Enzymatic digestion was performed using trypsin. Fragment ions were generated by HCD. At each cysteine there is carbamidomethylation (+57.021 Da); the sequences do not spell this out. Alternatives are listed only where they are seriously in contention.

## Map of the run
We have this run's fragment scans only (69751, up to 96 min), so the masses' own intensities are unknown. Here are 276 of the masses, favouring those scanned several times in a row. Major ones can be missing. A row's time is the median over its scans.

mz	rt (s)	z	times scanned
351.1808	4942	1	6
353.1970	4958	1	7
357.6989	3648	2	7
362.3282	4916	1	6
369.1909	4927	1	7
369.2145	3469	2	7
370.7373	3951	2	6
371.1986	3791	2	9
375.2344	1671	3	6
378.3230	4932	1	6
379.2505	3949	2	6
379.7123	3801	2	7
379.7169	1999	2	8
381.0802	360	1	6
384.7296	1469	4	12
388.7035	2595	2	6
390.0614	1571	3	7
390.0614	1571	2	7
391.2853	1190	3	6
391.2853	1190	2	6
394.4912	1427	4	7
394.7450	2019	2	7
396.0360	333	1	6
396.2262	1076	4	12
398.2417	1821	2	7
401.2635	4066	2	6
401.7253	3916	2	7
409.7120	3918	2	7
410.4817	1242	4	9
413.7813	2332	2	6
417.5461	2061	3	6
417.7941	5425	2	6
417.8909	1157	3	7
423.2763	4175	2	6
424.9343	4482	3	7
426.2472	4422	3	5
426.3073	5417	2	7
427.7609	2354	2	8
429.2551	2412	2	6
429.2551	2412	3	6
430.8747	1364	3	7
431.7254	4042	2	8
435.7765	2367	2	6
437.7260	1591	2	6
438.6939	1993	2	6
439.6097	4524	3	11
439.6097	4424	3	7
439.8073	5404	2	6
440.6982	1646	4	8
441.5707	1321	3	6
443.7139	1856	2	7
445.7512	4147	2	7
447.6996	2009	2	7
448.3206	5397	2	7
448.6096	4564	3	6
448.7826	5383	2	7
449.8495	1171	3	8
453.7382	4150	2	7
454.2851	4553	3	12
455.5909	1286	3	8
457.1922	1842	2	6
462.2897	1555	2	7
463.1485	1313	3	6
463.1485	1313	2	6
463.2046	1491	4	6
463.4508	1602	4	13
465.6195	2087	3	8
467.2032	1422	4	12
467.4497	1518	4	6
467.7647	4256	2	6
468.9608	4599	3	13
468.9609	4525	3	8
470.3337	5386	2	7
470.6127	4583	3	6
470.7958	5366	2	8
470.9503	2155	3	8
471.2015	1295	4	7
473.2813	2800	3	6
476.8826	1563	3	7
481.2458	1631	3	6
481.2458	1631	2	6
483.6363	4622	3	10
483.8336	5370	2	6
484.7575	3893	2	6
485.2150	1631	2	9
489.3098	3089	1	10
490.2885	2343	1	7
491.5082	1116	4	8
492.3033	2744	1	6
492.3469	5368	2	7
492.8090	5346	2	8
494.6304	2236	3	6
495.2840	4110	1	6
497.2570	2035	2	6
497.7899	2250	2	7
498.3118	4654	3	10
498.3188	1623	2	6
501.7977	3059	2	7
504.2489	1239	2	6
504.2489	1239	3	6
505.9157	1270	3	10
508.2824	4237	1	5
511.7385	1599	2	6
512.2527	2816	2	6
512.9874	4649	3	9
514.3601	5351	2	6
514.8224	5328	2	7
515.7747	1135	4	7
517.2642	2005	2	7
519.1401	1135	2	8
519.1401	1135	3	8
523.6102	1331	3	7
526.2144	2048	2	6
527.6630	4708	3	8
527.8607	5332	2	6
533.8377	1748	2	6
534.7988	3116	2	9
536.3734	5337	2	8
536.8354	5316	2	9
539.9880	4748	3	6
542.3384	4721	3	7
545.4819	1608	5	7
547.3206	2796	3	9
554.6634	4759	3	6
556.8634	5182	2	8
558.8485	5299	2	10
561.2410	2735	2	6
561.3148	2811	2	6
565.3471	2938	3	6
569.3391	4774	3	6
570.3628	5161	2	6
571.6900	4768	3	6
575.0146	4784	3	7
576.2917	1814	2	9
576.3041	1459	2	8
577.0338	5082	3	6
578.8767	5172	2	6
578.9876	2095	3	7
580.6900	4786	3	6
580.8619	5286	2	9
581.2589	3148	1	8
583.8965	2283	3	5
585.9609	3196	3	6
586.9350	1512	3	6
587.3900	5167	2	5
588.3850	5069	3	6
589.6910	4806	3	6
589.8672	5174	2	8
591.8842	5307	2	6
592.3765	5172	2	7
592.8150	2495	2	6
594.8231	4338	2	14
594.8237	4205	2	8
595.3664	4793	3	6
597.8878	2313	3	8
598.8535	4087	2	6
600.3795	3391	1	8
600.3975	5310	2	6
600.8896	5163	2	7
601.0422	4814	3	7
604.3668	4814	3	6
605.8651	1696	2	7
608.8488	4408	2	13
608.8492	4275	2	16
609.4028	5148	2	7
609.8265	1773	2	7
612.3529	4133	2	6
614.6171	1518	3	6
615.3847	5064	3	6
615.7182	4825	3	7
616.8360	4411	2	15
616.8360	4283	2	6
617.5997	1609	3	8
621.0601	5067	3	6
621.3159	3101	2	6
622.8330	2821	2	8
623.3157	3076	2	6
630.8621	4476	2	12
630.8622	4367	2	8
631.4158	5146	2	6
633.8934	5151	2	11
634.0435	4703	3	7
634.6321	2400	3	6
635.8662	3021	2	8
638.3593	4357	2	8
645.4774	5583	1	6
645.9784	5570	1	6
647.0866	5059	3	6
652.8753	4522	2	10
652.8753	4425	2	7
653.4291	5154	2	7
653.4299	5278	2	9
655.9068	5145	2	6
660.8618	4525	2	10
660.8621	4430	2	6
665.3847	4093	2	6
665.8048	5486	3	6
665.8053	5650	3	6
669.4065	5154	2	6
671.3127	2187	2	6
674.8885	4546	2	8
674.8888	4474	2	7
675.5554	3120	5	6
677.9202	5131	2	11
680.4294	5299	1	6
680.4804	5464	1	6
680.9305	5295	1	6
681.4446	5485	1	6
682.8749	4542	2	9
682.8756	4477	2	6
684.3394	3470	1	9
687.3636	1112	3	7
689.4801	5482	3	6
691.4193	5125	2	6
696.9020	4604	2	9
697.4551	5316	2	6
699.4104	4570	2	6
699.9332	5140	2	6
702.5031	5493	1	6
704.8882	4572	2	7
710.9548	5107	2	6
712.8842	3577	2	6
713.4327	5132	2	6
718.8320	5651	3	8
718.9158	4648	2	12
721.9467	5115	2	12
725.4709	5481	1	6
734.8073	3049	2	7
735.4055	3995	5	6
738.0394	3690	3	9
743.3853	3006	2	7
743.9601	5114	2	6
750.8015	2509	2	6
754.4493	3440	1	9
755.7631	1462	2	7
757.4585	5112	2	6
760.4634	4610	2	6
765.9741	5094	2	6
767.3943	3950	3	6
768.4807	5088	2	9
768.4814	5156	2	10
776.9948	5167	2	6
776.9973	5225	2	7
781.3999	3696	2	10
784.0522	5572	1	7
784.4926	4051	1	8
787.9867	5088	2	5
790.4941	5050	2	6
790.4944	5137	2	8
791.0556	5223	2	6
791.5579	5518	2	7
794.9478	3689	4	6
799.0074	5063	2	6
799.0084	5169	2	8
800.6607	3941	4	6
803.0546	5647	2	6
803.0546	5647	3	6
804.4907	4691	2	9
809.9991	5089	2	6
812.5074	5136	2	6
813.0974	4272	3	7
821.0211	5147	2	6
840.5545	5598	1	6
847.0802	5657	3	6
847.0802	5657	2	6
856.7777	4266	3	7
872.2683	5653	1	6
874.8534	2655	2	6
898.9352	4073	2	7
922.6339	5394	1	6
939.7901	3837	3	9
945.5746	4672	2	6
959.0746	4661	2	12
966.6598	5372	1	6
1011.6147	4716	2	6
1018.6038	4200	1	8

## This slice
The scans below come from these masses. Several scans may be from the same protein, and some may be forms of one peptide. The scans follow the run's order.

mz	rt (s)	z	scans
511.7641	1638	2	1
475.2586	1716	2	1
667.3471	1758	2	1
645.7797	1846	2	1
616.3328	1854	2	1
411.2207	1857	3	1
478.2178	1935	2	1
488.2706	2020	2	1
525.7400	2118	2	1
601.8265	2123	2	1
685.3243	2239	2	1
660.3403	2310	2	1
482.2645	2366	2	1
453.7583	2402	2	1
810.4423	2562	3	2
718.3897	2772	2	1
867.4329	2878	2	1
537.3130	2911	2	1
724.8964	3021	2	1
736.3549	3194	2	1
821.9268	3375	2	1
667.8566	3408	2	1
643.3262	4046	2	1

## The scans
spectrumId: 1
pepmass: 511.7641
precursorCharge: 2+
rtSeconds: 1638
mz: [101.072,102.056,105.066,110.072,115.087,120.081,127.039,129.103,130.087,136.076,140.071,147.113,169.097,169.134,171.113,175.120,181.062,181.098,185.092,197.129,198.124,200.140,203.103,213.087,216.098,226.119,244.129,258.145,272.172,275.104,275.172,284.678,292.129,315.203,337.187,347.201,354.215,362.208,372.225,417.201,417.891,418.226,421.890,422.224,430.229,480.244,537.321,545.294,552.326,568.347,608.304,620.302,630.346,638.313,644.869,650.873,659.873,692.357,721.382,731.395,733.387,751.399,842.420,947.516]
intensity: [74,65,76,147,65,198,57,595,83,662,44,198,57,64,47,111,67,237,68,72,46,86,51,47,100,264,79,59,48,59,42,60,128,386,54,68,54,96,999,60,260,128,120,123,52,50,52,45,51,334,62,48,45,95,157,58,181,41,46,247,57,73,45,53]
Leading candidate: YQTTVDPAK, 99%
Peak assignments: 136.076 [Y immonium], 129.103 [y1-H2O], 315.203 [y3], 731.395 [y7], 147.113 [y1], 292.129 [b2], 200.140 [y2-H2O], 130.087 [y1-NH3], 101.072 [Q immonium], 417.201 [int TTVD], 275.104 [b2-NH3], 430.229 [y4], 630.346 [y6], 842.420 [y8-NH3]

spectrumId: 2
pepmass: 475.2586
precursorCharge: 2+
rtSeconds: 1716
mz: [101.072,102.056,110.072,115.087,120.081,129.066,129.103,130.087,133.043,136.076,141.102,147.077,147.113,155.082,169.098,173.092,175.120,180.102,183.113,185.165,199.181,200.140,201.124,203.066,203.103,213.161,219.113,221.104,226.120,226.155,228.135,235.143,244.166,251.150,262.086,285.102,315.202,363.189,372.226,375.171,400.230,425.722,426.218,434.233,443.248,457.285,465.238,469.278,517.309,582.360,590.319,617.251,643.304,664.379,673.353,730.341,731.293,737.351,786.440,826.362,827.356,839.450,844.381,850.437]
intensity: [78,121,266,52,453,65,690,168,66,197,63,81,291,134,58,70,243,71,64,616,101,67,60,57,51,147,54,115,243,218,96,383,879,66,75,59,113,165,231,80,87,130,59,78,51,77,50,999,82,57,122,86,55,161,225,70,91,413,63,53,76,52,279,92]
Leading candidate: VIM(+15.99)NITDK, 99%
Peak assignments: 129.103 [y1-H2O], 185.165 [a2], 737.351 [y6], 147.113 [y1], 673.353 [y6-CH4SO], 130.087 [y1-NH3], 363.189 [y3], 213.161 [b2], 425.722 [y7^2+], 590.319 [y5], 850.437 [y7], 375.171 [int IM(+15.99)N], 786.440 [y7-CH4SO]

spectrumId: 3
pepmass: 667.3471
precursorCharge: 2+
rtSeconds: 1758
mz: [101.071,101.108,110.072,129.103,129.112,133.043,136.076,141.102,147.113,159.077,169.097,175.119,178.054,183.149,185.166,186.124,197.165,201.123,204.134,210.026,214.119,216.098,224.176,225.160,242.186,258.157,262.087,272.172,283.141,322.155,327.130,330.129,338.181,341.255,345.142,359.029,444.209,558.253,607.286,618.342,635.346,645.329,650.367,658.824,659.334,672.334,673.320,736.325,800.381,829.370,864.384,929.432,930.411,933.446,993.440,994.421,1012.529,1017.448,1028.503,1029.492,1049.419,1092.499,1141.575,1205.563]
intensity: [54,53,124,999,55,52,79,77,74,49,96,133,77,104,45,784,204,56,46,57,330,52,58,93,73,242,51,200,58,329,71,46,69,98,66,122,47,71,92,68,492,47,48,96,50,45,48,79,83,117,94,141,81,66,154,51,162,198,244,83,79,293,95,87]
Leading candidate: KIVEQEGLDM(+15.99)R, 99%
Peak assignments: 635.346 [precursor-CH4SO^2+], 322.155 [y2], 1092.499 [y9], 1028.503 [y9-CH4SO], 258.157 [y2-CH4SO], 1012.529 [b9], 993.440 [y8], 929.432 [y8-CH4SO], 175.119 [y1], 341.255 [b3], 658.824 [precursor-NH3^2+], 1141.575 [b10-H2O], 864.384 [y7], 225.160 [b2-NH3], 607.286 [y5], 1205.563 [y10], 736.325 [y6], 242.186 [b2], 224.176 [b2-H2O], 129.112 [R immonium], 101.071 [Q immonium], 101.108 [a1], 672.334 [y6-CH4SO]

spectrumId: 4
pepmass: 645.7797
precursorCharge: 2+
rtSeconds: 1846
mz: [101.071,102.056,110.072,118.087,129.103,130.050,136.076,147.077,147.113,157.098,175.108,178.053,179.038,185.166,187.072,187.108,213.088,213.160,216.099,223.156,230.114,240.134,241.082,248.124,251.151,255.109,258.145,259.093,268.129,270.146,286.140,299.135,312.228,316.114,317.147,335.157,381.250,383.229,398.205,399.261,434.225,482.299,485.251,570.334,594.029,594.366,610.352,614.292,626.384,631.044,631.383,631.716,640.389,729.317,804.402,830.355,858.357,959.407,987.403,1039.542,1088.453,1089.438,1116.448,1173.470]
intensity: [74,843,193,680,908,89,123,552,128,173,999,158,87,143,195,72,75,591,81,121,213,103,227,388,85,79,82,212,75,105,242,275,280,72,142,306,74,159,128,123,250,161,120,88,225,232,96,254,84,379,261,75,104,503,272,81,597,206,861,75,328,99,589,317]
Leading candidate: DRVNEDEEEGV, 99%
Peak assignments: 175.108 [y2], 987.403 [b8], 102.056 [E immonium], 118.087 [y1], 858.357 [b7], 1116.448 [b9], 729.317 [b6], 1088.453 [a9], 1173.470 [b10], 299.135 [b5-NH3^2+], 614.292 [b5], 286.140 [y3-H2O], 959.407 [a8], 157.098 [y2-H2O], 485.251 [b4], 255.109 [b2-NH3], 316.114 [int EEG]

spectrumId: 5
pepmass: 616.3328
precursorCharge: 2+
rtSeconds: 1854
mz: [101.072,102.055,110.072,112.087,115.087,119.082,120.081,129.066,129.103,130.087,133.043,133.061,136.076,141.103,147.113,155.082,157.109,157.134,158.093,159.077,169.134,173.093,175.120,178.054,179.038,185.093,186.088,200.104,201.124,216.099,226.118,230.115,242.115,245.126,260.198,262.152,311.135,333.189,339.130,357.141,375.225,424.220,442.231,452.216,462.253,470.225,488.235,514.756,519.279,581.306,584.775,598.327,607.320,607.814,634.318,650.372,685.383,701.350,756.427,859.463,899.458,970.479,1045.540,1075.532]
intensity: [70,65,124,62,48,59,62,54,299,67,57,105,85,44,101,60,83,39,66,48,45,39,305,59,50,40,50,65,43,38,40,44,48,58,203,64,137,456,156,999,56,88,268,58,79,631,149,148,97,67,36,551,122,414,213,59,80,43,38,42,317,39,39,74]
Leading candidate: RGGVIDSVDASR, 90%
Peak assignments: 598.327 [b6], 333.189 [y3], 607.814 [precursor-NH3^2+], 899.458 [b9], 175.120 [y1], 634.318 [y6], 607.320 [precursor-H2O^2+], 157.109 [y1-H2O], 1075.532 [y11], 581.306 [b6-NH3], 158.093 [y1-NH3], 262.152 [y2], 112.087 [R-NH3 immonium], 245.126 [y2-NH3]

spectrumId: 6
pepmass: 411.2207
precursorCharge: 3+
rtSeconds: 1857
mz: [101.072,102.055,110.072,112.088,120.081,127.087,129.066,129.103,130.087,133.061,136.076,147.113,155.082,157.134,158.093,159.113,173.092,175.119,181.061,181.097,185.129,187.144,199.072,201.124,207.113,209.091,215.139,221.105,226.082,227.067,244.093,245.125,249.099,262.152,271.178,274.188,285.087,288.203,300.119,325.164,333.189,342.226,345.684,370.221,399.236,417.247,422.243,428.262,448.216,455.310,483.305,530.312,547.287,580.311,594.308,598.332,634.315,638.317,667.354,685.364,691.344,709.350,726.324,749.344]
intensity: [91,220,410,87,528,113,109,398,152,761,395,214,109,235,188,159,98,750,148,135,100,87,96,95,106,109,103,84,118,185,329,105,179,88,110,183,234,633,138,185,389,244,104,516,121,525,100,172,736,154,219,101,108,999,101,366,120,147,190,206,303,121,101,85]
Same neutral mass as scan 5, at another charge and at about the same time. Recurring here: that scan's b6, y1, y2, y3 and y6.
Leading candidate: RGGVIDSVDASR, 99%
Peak assignments: 175.119 [y1], 448.216 [y4], 370.221 [b4], 333.189 [y3], 598.332 [b6], 342.226 [a4], 483.305 [b5], 685.364 [b7], 667.354 [b7-H2O], 158.093 [y1-NH3], 455.310 [a5], 634.315 [y6], 547.287 [y5], 245.125 [y2-NH3], 262.152 [y2], 112.088 [R-NH3 immonium], 749.344 [y7]

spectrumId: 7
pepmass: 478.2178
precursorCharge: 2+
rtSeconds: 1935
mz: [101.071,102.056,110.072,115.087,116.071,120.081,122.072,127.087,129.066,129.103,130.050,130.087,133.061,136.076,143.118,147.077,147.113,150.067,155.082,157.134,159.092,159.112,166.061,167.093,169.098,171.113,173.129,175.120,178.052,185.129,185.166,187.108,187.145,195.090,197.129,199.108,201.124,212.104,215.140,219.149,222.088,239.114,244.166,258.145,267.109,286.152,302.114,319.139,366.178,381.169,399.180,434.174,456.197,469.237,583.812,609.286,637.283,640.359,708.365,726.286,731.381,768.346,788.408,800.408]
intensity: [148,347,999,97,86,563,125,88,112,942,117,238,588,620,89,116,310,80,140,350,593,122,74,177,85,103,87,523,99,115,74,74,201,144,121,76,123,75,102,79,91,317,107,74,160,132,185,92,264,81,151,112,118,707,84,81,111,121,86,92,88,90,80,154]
Leading candidate: THNFHWN, 45%
Peak assignments: 110.072 [H immonium], 159.092 [W immonium], 133.061 [y1], 120.081 [F immonium], 239.114 [b2], 302.114 [y2-NH3], 399.180 [int HNF], 456.197 [y3], 637.283 [b5], 319.139 [y2], 609.286 [a5]

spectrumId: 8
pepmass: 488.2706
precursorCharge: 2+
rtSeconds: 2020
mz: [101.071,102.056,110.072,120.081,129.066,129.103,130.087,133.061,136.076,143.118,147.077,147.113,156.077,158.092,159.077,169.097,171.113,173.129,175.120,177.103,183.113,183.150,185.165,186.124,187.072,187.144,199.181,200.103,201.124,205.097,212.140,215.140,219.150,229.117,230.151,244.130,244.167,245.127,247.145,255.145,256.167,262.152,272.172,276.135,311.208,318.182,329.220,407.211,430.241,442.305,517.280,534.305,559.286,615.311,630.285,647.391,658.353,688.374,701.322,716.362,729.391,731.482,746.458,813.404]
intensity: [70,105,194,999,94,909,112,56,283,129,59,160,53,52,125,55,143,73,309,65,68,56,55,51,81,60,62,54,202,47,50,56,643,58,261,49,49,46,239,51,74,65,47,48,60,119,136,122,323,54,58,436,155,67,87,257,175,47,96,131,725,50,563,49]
Leading candidate: FVAVEPASR, 99%
Peak assignments: 120.081 [F immonium], 729.391 [y7], 219.150 [a2], 430.241 [y4], 175.120 [y1], 247.145 [b2], 658.353 [y6], 559.286 [y5], 318.182 [b3], 102.056 [E immonium], 262.152 [y2], 158.092 [y1-NH3], 245.127 [y2-NH3]

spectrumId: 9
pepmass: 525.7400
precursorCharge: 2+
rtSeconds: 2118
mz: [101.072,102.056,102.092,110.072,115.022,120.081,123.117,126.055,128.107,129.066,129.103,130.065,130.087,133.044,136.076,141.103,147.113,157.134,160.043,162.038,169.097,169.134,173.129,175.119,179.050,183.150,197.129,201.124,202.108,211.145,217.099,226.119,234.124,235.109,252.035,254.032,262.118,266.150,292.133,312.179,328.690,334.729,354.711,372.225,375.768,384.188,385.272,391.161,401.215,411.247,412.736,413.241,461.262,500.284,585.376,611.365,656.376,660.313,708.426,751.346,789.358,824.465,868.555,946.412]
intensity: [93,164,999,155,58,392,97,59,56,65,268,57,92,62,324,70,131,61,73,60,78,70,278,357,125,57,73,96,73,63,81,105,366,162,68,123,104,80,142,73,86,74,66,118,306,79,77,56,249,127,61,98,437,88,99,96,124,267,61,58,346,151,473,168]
Leading candidate: NFECVPER, 98%
Peak assignments: 120.081 [F immonium], 234.124 [a2], 175.119 [y1], 789.358 [y6], 660.313 [y5], 401.215 [y3], 102.056 [E immonium], 262.118 [b2], 500.284 [y4], 384.188 [y3-NH3], 133.044 [C(cam) immonium], 391.161 [b3]

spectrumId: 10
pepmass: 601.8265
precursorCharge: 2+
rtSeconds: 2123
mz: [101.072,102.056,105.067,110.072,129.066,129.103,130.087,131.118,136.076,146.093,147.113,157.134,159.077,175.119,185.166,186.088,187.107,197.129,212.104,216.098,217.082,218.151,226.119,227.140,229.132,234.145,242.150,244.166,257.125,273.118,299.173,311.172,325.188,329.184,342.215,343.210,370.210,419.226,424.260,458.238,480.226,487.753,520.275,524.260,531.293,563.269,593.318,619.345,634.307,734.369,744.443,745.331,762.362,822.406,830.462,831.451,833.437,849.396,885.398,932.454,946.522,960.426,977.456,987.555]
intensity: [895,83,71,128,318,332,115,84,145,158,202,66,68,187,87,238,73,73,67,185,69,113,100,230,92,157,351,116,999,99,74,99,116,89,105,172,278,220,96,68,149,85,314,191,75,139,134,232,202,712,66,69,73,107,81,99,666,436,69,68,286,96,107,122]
Leading candidate: AGQLVDVTGQSK, 99%
Peak assignments: 257.125 [b3], 101.072 [a2], 734.369 [y7], 833.437 [y8], 242.150 [int QL], 129.103 [y1-H2O], 129.066 [b2], 520.275 [y5], 946.522 [y9], 370.210 [b4], 186.088 [int GQ], 619.345 [y6], 419.226 [y4], 147.113 [y1], 216.098 [int QS], 234.145 [y2], 130.087 [y1-NH3], 342.215 [a4], 273.118 [int GQS], 229.132 [a3], 299.173 [int GQL], 159.077 [int TG]

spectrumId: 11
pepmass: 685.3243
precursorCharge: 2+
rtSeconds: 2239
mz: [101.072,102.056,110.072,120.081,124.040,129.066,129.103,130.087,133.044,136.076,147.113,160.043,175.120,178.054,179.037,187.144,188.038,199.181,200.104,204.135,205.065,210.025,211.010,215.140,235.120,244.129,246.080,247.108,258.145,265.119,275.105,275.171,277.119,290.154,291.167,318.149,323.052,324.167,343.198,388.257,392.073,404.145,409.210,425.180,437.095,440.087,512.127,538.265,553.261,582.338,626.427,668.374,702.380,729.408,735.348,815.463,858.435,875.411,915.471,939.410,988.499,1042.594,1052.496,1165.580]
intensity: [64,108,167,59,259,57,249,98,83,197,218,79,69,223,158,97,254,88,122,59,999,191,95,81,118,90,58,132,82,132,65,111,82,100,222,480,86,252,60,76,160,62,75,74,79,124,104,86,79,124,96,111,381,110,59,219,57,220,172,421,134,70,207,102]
Leading candidate: GM(+15.99)ILGM(+15.99)EDTVSGK, 99%
Peak assignments: 205.065 [b2], 318.149 [b3], 939.410 [y9], 129.103 [y1-H2O], 291.167 [y3], 875.411 [y9-CH4SO], 147.113 [y1], 1052.496 [y10], 988.499 [y10-CH4SO], 102.056 [E immonium], 1165.580 [y11], 290.154 [a3], 130.087 [y1-NH3], 244.129 [int VSG], 204.135 [y2], 735.348 [y7]

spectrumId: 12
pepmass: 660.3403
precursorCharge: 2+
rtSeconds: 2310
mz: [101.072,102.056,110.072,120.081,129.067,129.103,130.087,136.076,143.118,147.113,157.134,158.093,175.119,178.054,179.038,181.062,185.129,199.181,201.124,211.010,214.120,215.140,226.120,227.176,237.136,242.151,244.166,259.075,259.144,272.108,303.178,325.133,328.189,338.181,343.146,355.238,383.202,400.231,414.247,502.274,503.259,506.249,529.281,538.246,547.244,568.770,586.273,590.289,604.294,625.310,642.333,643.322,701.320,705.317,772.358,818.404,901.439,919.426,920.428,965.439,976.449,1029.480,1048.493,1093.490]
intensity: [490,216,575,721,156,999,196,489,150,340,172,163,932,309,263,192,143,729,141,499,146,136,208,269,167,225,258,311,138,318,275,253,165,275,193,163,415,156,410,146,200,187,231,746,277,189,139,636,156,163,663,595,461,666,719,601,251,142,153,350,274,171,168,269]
Leading candidate: ILQM(+15.99)LDSAEQR, 99%
Peak assignments: 175.119 [y1], 538.246 [y9-H2O^2+], 199.181 [a2], 705.317 [y6], 590.289 [y5], 818.404 [y7], 101.072 [Q immonium], 965.439 [y8], 303.178 [y2], 227.176 [b2], 1093.490 [y9], 901.439 [y8-CH4SO], 102.056 [E immonium], 503.259 [y4], 158.093 [y1-NH3], 355.238 [b3], 502.274 [b4]

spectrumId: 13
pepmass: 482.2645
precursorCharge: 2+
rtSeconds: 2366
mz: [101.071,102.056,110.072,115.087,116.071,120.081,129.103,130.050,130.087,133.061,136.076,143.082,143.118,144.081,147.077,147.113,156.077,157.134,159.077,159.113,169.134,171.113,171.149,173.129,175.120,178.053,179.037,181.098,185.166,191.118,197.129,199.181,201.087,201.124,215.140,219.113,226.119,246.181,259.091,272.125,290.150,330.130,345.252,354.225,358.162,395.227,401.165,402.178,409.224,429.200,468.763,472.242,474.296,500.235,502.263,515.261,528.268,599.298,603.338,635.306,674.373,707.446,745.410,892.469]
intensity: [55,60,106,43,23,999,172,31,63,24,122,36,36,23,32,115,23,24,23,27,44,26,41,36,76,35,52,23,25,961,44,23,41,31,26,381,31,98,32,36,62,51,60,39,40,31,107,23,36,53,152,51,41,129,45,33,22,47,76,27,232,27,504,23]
Leading candidate: AFAAEEVVK, 99%
Peak assignments: 120.081 [F immonium], 191.118 [a2], 745.410 [y7], 219.113 [b2], 674.373 [y6], 129.103 [y1-H2O], 147.113 [y1], 401.165 [int AAEE], 246.181 [y2], 603.338 [y5], 130.087 [y1-NH3], 290.150 [b3], 345.252 [y3], 102.056 [E immonium], 429.200 [int AEEV], 330.130 [int AEE], 115.087 [int AA-CO], 474.296 [y4], 201.087 [int AE], 358.162 [int EEV], 272.125 [int AAE], 143.082 [int AA], 259.091 [int EE], 892.469 [y8]

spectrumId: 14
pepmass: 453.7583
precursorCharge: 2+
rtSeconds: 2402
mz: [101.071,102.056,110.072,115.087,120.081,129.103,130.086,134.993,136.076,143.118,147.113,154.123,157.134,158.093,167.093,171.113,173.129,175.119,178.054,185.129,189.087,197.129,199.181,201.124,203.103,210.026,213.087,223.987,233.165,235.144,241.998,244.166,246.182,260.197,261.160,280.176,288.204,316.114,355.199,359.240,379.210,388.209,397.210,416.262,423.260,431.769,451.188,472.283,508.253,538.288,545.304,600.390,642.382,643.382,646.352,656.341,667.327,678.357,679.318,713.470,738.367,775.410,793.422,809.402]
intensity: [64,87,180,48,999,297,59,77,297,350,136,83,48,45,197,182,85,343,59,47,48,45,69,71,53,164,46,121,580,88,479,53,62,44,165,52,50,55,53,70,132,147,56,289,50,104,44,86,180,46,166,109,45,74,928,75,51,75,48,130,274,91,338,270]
Leading candidate: IFTEGAIR, 99%
Peak assignments: 120.081 [F immonium], 646.352 [y6], 233.165 [a2], 175.119 [y1], 793.422 [y7], 416.262 [y4], 545.304 [y5], 261.160 [b2], 388.209 [y7-H2O^2+], 775.410 [y7-H2O], 102.056 [E immonium], 359.240 [y3], 397.210 [y7^2+], 288.204 [y2], 157.134 [int AI-CO], 185.129 [int AI], 158.093 [y1-NH3]

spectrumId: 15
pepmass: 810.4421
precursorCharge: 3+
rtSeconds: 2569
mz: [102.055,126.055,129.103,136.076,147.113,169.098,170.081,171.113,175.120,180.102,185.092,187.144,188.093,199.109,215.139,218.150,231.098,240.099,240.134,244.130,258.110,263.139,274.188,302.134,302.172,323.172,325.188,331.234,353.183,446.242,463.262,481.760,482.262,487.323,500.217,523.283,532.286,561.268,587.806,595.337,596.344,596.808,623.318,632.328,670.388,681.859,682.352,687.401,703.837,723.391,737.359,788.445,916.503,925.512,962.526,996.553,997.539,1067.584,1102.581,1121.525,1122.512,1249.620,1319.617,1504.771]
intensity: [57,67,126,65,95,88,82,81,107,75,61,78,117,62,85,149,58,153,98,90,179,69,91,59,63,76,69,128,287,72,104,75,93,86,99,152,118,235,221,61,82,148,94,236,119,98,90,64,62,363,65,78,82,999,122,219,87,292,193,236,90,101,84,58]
Leading candidate: RQPAAAQPAGTEAVAAPVAPVEAVR at M+2, 75%
Peak assignments: 723.391 [b7], 670.388 [y6], 175.120 [y1], 1249.620 [b13], 274.188 [y2], 596.344 [b6 iso1], 446.242 [b9^2+], 595.337 [b6], 102.055 [E immonium]

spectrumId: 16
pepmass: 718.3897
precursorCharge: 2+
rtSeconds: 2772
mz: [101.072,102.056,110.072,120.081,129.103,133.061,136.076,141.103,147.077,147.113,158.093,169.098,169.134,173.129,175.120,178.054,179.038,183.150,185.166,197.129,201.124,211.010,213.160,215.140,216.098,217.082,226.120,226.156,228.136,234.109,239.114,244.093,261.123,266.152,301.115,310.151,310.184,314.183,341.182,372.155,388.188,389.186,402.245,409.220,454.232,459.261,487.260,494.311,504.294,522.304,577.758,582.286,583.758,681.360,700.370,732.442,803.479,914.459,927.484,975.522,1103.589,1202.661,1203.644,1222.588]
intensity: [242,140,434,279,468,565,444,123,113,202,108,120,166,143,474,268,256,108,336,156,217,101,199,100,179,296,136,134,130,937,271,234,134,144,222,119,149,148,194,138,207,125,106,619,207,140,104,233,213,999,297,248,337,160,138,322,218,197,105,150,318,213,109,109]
Leading candidate: HTAVIPIAGDQVTN, 90%
Peak assignments: 522.304 [b5], 234.109 [y2], 409.220 [b4], 133.061 [y1], 110.072 [H immonium], 185.166 [int VI-CO], 732.442 [b7], 1103.589 [b11], 217.082 [y2-NH3], 239.114 [b2], 582.286 [int PIAGDQ], 101.072 [Q immonium], 244.093 [int DQ], 494.311 [a5], 301.115 [int GDQ], 803.479 [b8], 201.124 [int VT], 504.294 [b5-H2O], 1202.661 [b12], 454.232 [int PIAGD], 213.160 [int VI], 914.459 [y9], 216.098 [y2-H2O], 975.522 [b10], 173.129 [int VT-CO], 372.155 [int AGDQ], 228.136 [int QV], 310.151 [b3], 402.245 [b8^2+]

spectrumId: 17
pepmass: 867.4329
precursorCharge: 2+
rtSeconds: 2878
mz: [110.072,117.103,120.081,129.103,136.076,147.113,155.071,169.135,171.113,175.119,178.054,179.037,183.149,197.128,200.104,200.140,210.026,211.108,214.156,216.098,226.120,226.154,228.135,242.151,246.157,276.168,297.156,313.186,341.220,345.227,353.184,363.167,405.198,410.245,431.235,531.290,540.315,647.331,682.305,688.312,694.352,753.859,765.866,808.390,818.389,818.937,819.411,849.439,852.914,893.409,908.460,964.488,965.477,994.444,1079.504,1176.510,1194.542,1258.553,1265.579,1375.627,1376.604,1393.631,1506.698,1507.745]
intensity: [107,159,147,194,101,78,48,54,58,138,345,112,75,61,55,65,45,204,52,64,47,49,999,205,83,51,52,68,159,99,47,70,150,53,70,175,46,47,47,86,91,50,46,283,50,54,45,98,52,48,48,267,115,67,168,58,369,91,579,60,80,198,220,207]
Leading candidate: VQLQADDGVNYGEVAR, 99%
Peak assignments: 228.135 [b2], 1265.579 [y12], 1194.542 [y11], 808.390 [y7], 964.488 [y9], 242.151 [int QL], 211.108 [b2-NH3], 1393.631 [y13], 531.290 [y5], 341.220 [b3], 175.119 [y1], 136.076 [Y immonium], 345.227 [y3], 694.352 [y6], 688.312 [y13-H2O^2+], 246.157 [y2], 1376.604 [y13-NH3], 313.186 [int LQA], 200.140 [a2], 1375.627 [y13-H2O], 171.113 [int VA], 200.104 [int QA], 214.156 [int QL-CO], 753.859 [y14^2+], 540.315 [b5]

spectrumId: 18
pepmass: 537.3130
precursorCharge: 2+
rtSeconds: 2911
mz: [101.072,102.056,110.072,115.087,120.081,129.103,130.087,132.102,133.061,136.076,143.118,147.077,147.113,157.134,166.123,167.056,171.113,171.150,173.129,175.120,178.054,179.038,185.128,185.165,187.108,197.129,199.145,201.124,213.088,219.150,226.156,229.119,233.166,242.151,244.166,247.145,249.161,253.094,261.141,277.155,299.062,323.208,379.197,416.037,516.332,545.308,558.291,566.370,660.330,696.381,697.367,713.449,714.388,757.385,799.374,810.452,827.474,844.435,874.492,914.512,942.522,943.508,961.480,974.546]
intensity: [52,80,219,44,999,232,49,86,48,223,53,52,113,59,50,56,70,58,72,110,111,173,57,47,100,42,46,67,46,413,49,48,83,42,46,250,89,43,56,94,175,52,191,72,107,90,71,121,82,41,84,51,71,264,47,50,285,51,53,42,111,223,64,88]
Leading candidate: VFLRPGTGNI, 99%
Peak assignments: 120.081 [F immonium], 219.150 [a2], 827.474 [y8], 247.145 [b2], 942.522 [b9], 516.332 [b4], 974.546 [y9], 132.102 [y1], 697.367 [y7-NH3], 558.291 [y6], 714.388 [y7], 229.119 [y2-NH3], 696.381 [y7-H2O]

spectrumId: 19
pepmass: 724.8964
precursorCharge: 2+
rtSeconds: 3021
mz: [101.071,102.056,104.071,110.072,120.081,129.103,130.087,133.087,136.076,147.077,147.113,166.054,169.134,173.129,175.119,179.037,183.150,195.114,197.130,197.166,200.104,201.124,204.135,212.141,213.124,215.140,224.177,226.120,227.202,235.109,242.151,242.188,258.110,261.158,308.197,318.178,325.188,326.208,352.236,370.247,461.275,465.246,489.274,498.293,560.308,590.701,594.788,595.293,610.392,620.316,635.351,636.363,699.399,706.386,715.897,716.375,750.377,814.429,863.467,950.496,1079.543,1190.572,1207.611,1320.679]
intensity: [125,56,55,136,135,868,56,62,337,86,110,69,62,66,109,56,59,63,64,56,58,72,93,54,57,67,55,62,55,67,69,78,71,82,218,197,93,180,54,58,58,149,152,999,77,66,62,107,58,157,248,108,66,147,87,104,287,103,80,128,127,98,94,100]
Leading candidate: KLQESLN(+0.98)GLFGGGK, 99%
Peak assignments: 129.103 [y1-H2O], 750.377 [y8], 635.351 [y7], 318.178 [y4], 465.246 [y5], 120.081 [F immonium], 950.496 [y10], 1079.543 [y11], 101.071 [Q immonium], 147.113 [y1], 595.293 [y12-H2O^2+], 716.375 [precursor-NH3^2+], 814.429 [b7], 1320.679 [y13], 1190.572 [y12-NH3], 1207.611 [y12], 204.135 [y2], 715.897 [precursor-H2O^2+], 261.158 [y3], 863.467 [y9], 242.188 [b2], 699.399 [b6], 370.247 [b3], 130.087 [y1-NH3], 102.056 [E immonium], 224.177 [b2-H2O], 352.236 [b3-H2O]

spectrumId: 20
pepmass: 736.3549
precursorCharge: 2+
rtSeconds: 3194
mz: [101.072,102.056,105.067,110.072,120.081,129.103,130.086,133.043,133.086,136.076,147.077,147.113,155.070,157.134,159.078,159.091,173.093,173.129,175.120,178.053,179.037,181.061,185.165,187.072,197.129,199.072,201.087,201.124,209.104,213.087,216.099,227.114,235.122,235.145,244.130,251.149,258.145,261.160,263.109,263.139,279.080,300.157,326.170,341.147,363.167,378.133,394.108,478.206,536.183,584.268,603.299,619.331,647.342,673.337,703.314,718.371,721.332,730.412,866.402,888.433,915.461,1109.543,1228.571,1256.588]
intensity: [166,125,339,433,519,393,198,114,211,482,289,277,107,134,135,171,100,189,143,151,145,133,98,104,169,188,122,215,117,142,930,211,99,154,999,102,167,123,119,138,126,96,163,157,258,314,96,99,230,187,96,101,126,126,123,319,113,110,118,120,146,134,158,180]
Leading candidate: SQFFQIHPENPQ, 99%
Peak assignments: 244.130 [y2], 216.099 [b2], 120.081 [F immonium], 110.072 [H immonium], 147.077 [y1], 363.167 [b3], 199.072 [b2-NH3], 584.268 [y5], 1256.588 [y10], 101.072 [Q immonium], 1228.571 [b10], 341.147 [y3-NH3], 1109.543 [y9], 102.056 [E immonium], 703.314 [y6-H2O], 888.433 [b7], 721.332 [y6], 478.206 [int HPEN]

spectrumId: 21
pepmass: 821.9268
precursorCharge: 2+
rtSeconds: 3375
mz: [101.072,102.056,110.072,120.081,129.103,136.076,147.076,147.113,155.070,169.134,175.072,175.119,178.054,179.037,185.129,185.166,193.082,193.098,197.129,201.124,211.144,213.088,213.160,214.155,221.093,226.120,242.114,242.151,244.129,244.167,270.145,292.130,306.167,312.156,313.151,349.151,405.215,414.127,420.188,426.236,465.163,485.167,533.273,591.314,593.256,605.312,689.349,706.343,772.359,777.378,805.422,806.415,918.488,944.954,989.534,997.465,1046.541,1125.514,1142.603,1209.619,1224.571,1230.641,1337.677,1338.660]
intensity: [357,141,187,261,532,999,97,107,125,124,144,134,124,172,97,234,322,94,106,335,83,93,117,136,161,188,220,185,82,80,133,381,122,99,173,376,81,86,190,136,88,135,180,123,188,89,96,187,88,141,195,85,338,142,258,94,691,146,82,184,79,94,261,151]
Leading candidate: VLKDEGYIAGYQISS, 99%
Peak assignments: 136.076 [Y immonium], 292.130 [int AGY], 349.151 [int GYQ], 101.072 [Q immonium], 918.488 [b8], 193.082 [y2], 1337.677 [b12], 989.534 [b9], 185.166 [a2], 420.188 [int AGYQ], 242.151 [int IAG], 1209.619 [b11], 175.072 [y2-H2O], 102.056 [E immonium], 306.167 [y3], 213.160 [b2], 605.312 [b11^2+], 465.163 [int DEGY], 405.215 [int YQI]

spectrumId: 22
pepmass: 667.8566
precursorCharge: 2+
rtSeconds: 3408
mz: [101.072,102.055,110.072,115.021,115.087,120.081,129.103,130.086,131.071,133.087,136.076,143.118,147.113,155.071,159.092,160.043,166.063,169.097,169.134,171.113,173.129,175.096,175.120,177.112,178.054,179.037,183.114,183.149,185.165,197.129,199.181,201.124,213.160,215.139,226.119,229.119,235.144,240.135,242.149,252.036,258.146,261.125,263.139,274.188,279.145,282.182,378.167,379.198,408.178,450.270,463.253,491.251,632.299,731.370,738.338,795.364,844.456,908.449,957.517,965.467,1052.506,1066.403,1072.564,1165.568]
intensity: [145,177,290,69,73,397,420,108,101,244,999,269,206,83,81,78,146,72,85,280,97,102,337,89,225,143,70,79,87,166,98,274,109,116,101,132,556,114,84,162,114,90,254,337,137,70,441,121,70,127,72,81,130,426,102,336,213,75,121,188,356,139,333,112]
Leading candidate: YVDLIVNEDVR, 99%
Peak assignments: 136.076 [Y immonium], 235.144 [a2], 378.167 [b3], 731.370 [y6], 175.120 [y1], 274.188 [y2], 1072.564 [y9], 263.139 [b2], 844.456 [y7], 102.055 [E immonium], 632.299 [y5], 491.251 [b4], 463.253 [a4]

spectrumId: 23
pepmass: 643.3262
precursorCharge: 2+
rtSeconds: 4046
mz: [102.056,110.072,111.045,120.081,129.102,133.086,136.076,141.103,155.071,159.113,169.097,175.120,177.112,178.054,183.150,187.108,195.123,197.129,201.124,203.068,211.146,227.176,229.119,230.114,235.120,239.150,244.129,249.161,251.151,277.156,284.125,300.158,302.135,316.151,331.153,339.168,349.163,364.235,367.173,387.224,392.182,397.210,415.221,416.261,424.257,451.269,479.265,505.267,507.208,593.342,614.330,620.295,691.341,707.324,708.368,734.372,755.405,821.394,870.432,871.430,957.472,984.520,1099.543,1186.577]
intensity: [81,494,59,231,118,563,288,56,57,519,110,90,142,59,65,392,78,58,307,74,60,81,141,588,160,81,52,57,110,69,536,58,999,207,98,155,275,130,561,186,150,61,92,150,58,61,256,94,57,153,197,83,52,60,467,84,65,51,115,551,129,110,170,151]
Leading candidate: VSDLYDLIHPN, 99%
Peak assignments: 302.135 [b3], 230.114 [y2], 367.173 [y3], 871.430 [y7], 284.125 [b3-H2O], 159.113 [a2], 110.072 [H immonium], 708.368 [y6], 187.108 [b2], 201.124 [int DL-CO], 136.076 [Y immonium], 349.163 [y3-H2O], 479.265 [int DLIH], 316.151 [int SDL], 387.224 [a4], 1099.543 [y9], 235.120 [int HP], 593.342 [y5], 1186.577 [y10], 392.182 [int DLY], 229.119 [int DL], 364.235 [int LIH], 169.097 [b2-H2O], 984.520 [y8], 251.151 [int IH], 505.267 [int LYDL], 415.221 [b4], 227.176 [int LI], 203.068 [int SD], 277.156 [int LY], 397.210 [b4-H2O], 507.208 [int DLYD], 249.161 [int LY-CO], 691.341 [y6-NH3]

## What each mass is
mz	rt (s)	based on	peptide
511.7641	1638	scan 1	YQTTVDPAK
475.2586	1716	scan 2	VIM(+15.99)NITDK
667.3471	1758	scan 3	KIVEQEGLDM(+15.99)R
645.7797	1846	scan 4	DRVNEDEEEGV
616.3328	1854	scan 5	RGGVIDSVDASR
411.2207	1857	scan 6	RGGVIDSVDASR
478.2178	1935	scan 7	THNFHWN (only a guess)
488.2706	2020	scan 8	FVAVEPASR
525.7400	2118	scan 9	NFECVPER
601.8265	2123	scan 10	AGQLVDVTGQSK
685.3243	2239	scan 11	GM(+15.99)ILGM(+15.99)EDTVSGK
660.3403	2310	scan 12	ILQM(+15.99)LDSAEQR
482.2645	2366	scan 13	AFAAEEVVK
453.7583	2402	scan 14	IFTEGAIR
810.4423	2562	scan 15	RQPAAAQPAGTEAVAAPVAPVEAVR at M+2 (uncertain)
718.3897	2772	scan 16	HTAVIPIAGDQVTN
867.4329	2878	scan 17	VQLQADDGVNYGEVAR
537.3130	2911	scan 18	VFLRPGTGNI
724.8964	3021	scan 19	KLQESLN(+0.98)GLFGGGK
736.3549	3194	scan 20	SQFFQIHPENPQ
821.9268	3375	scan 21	VLKDEGYIAGYQISS
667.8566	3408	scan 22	YVDLIVNEDVR
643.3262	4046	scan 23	VSDLYDLIHPN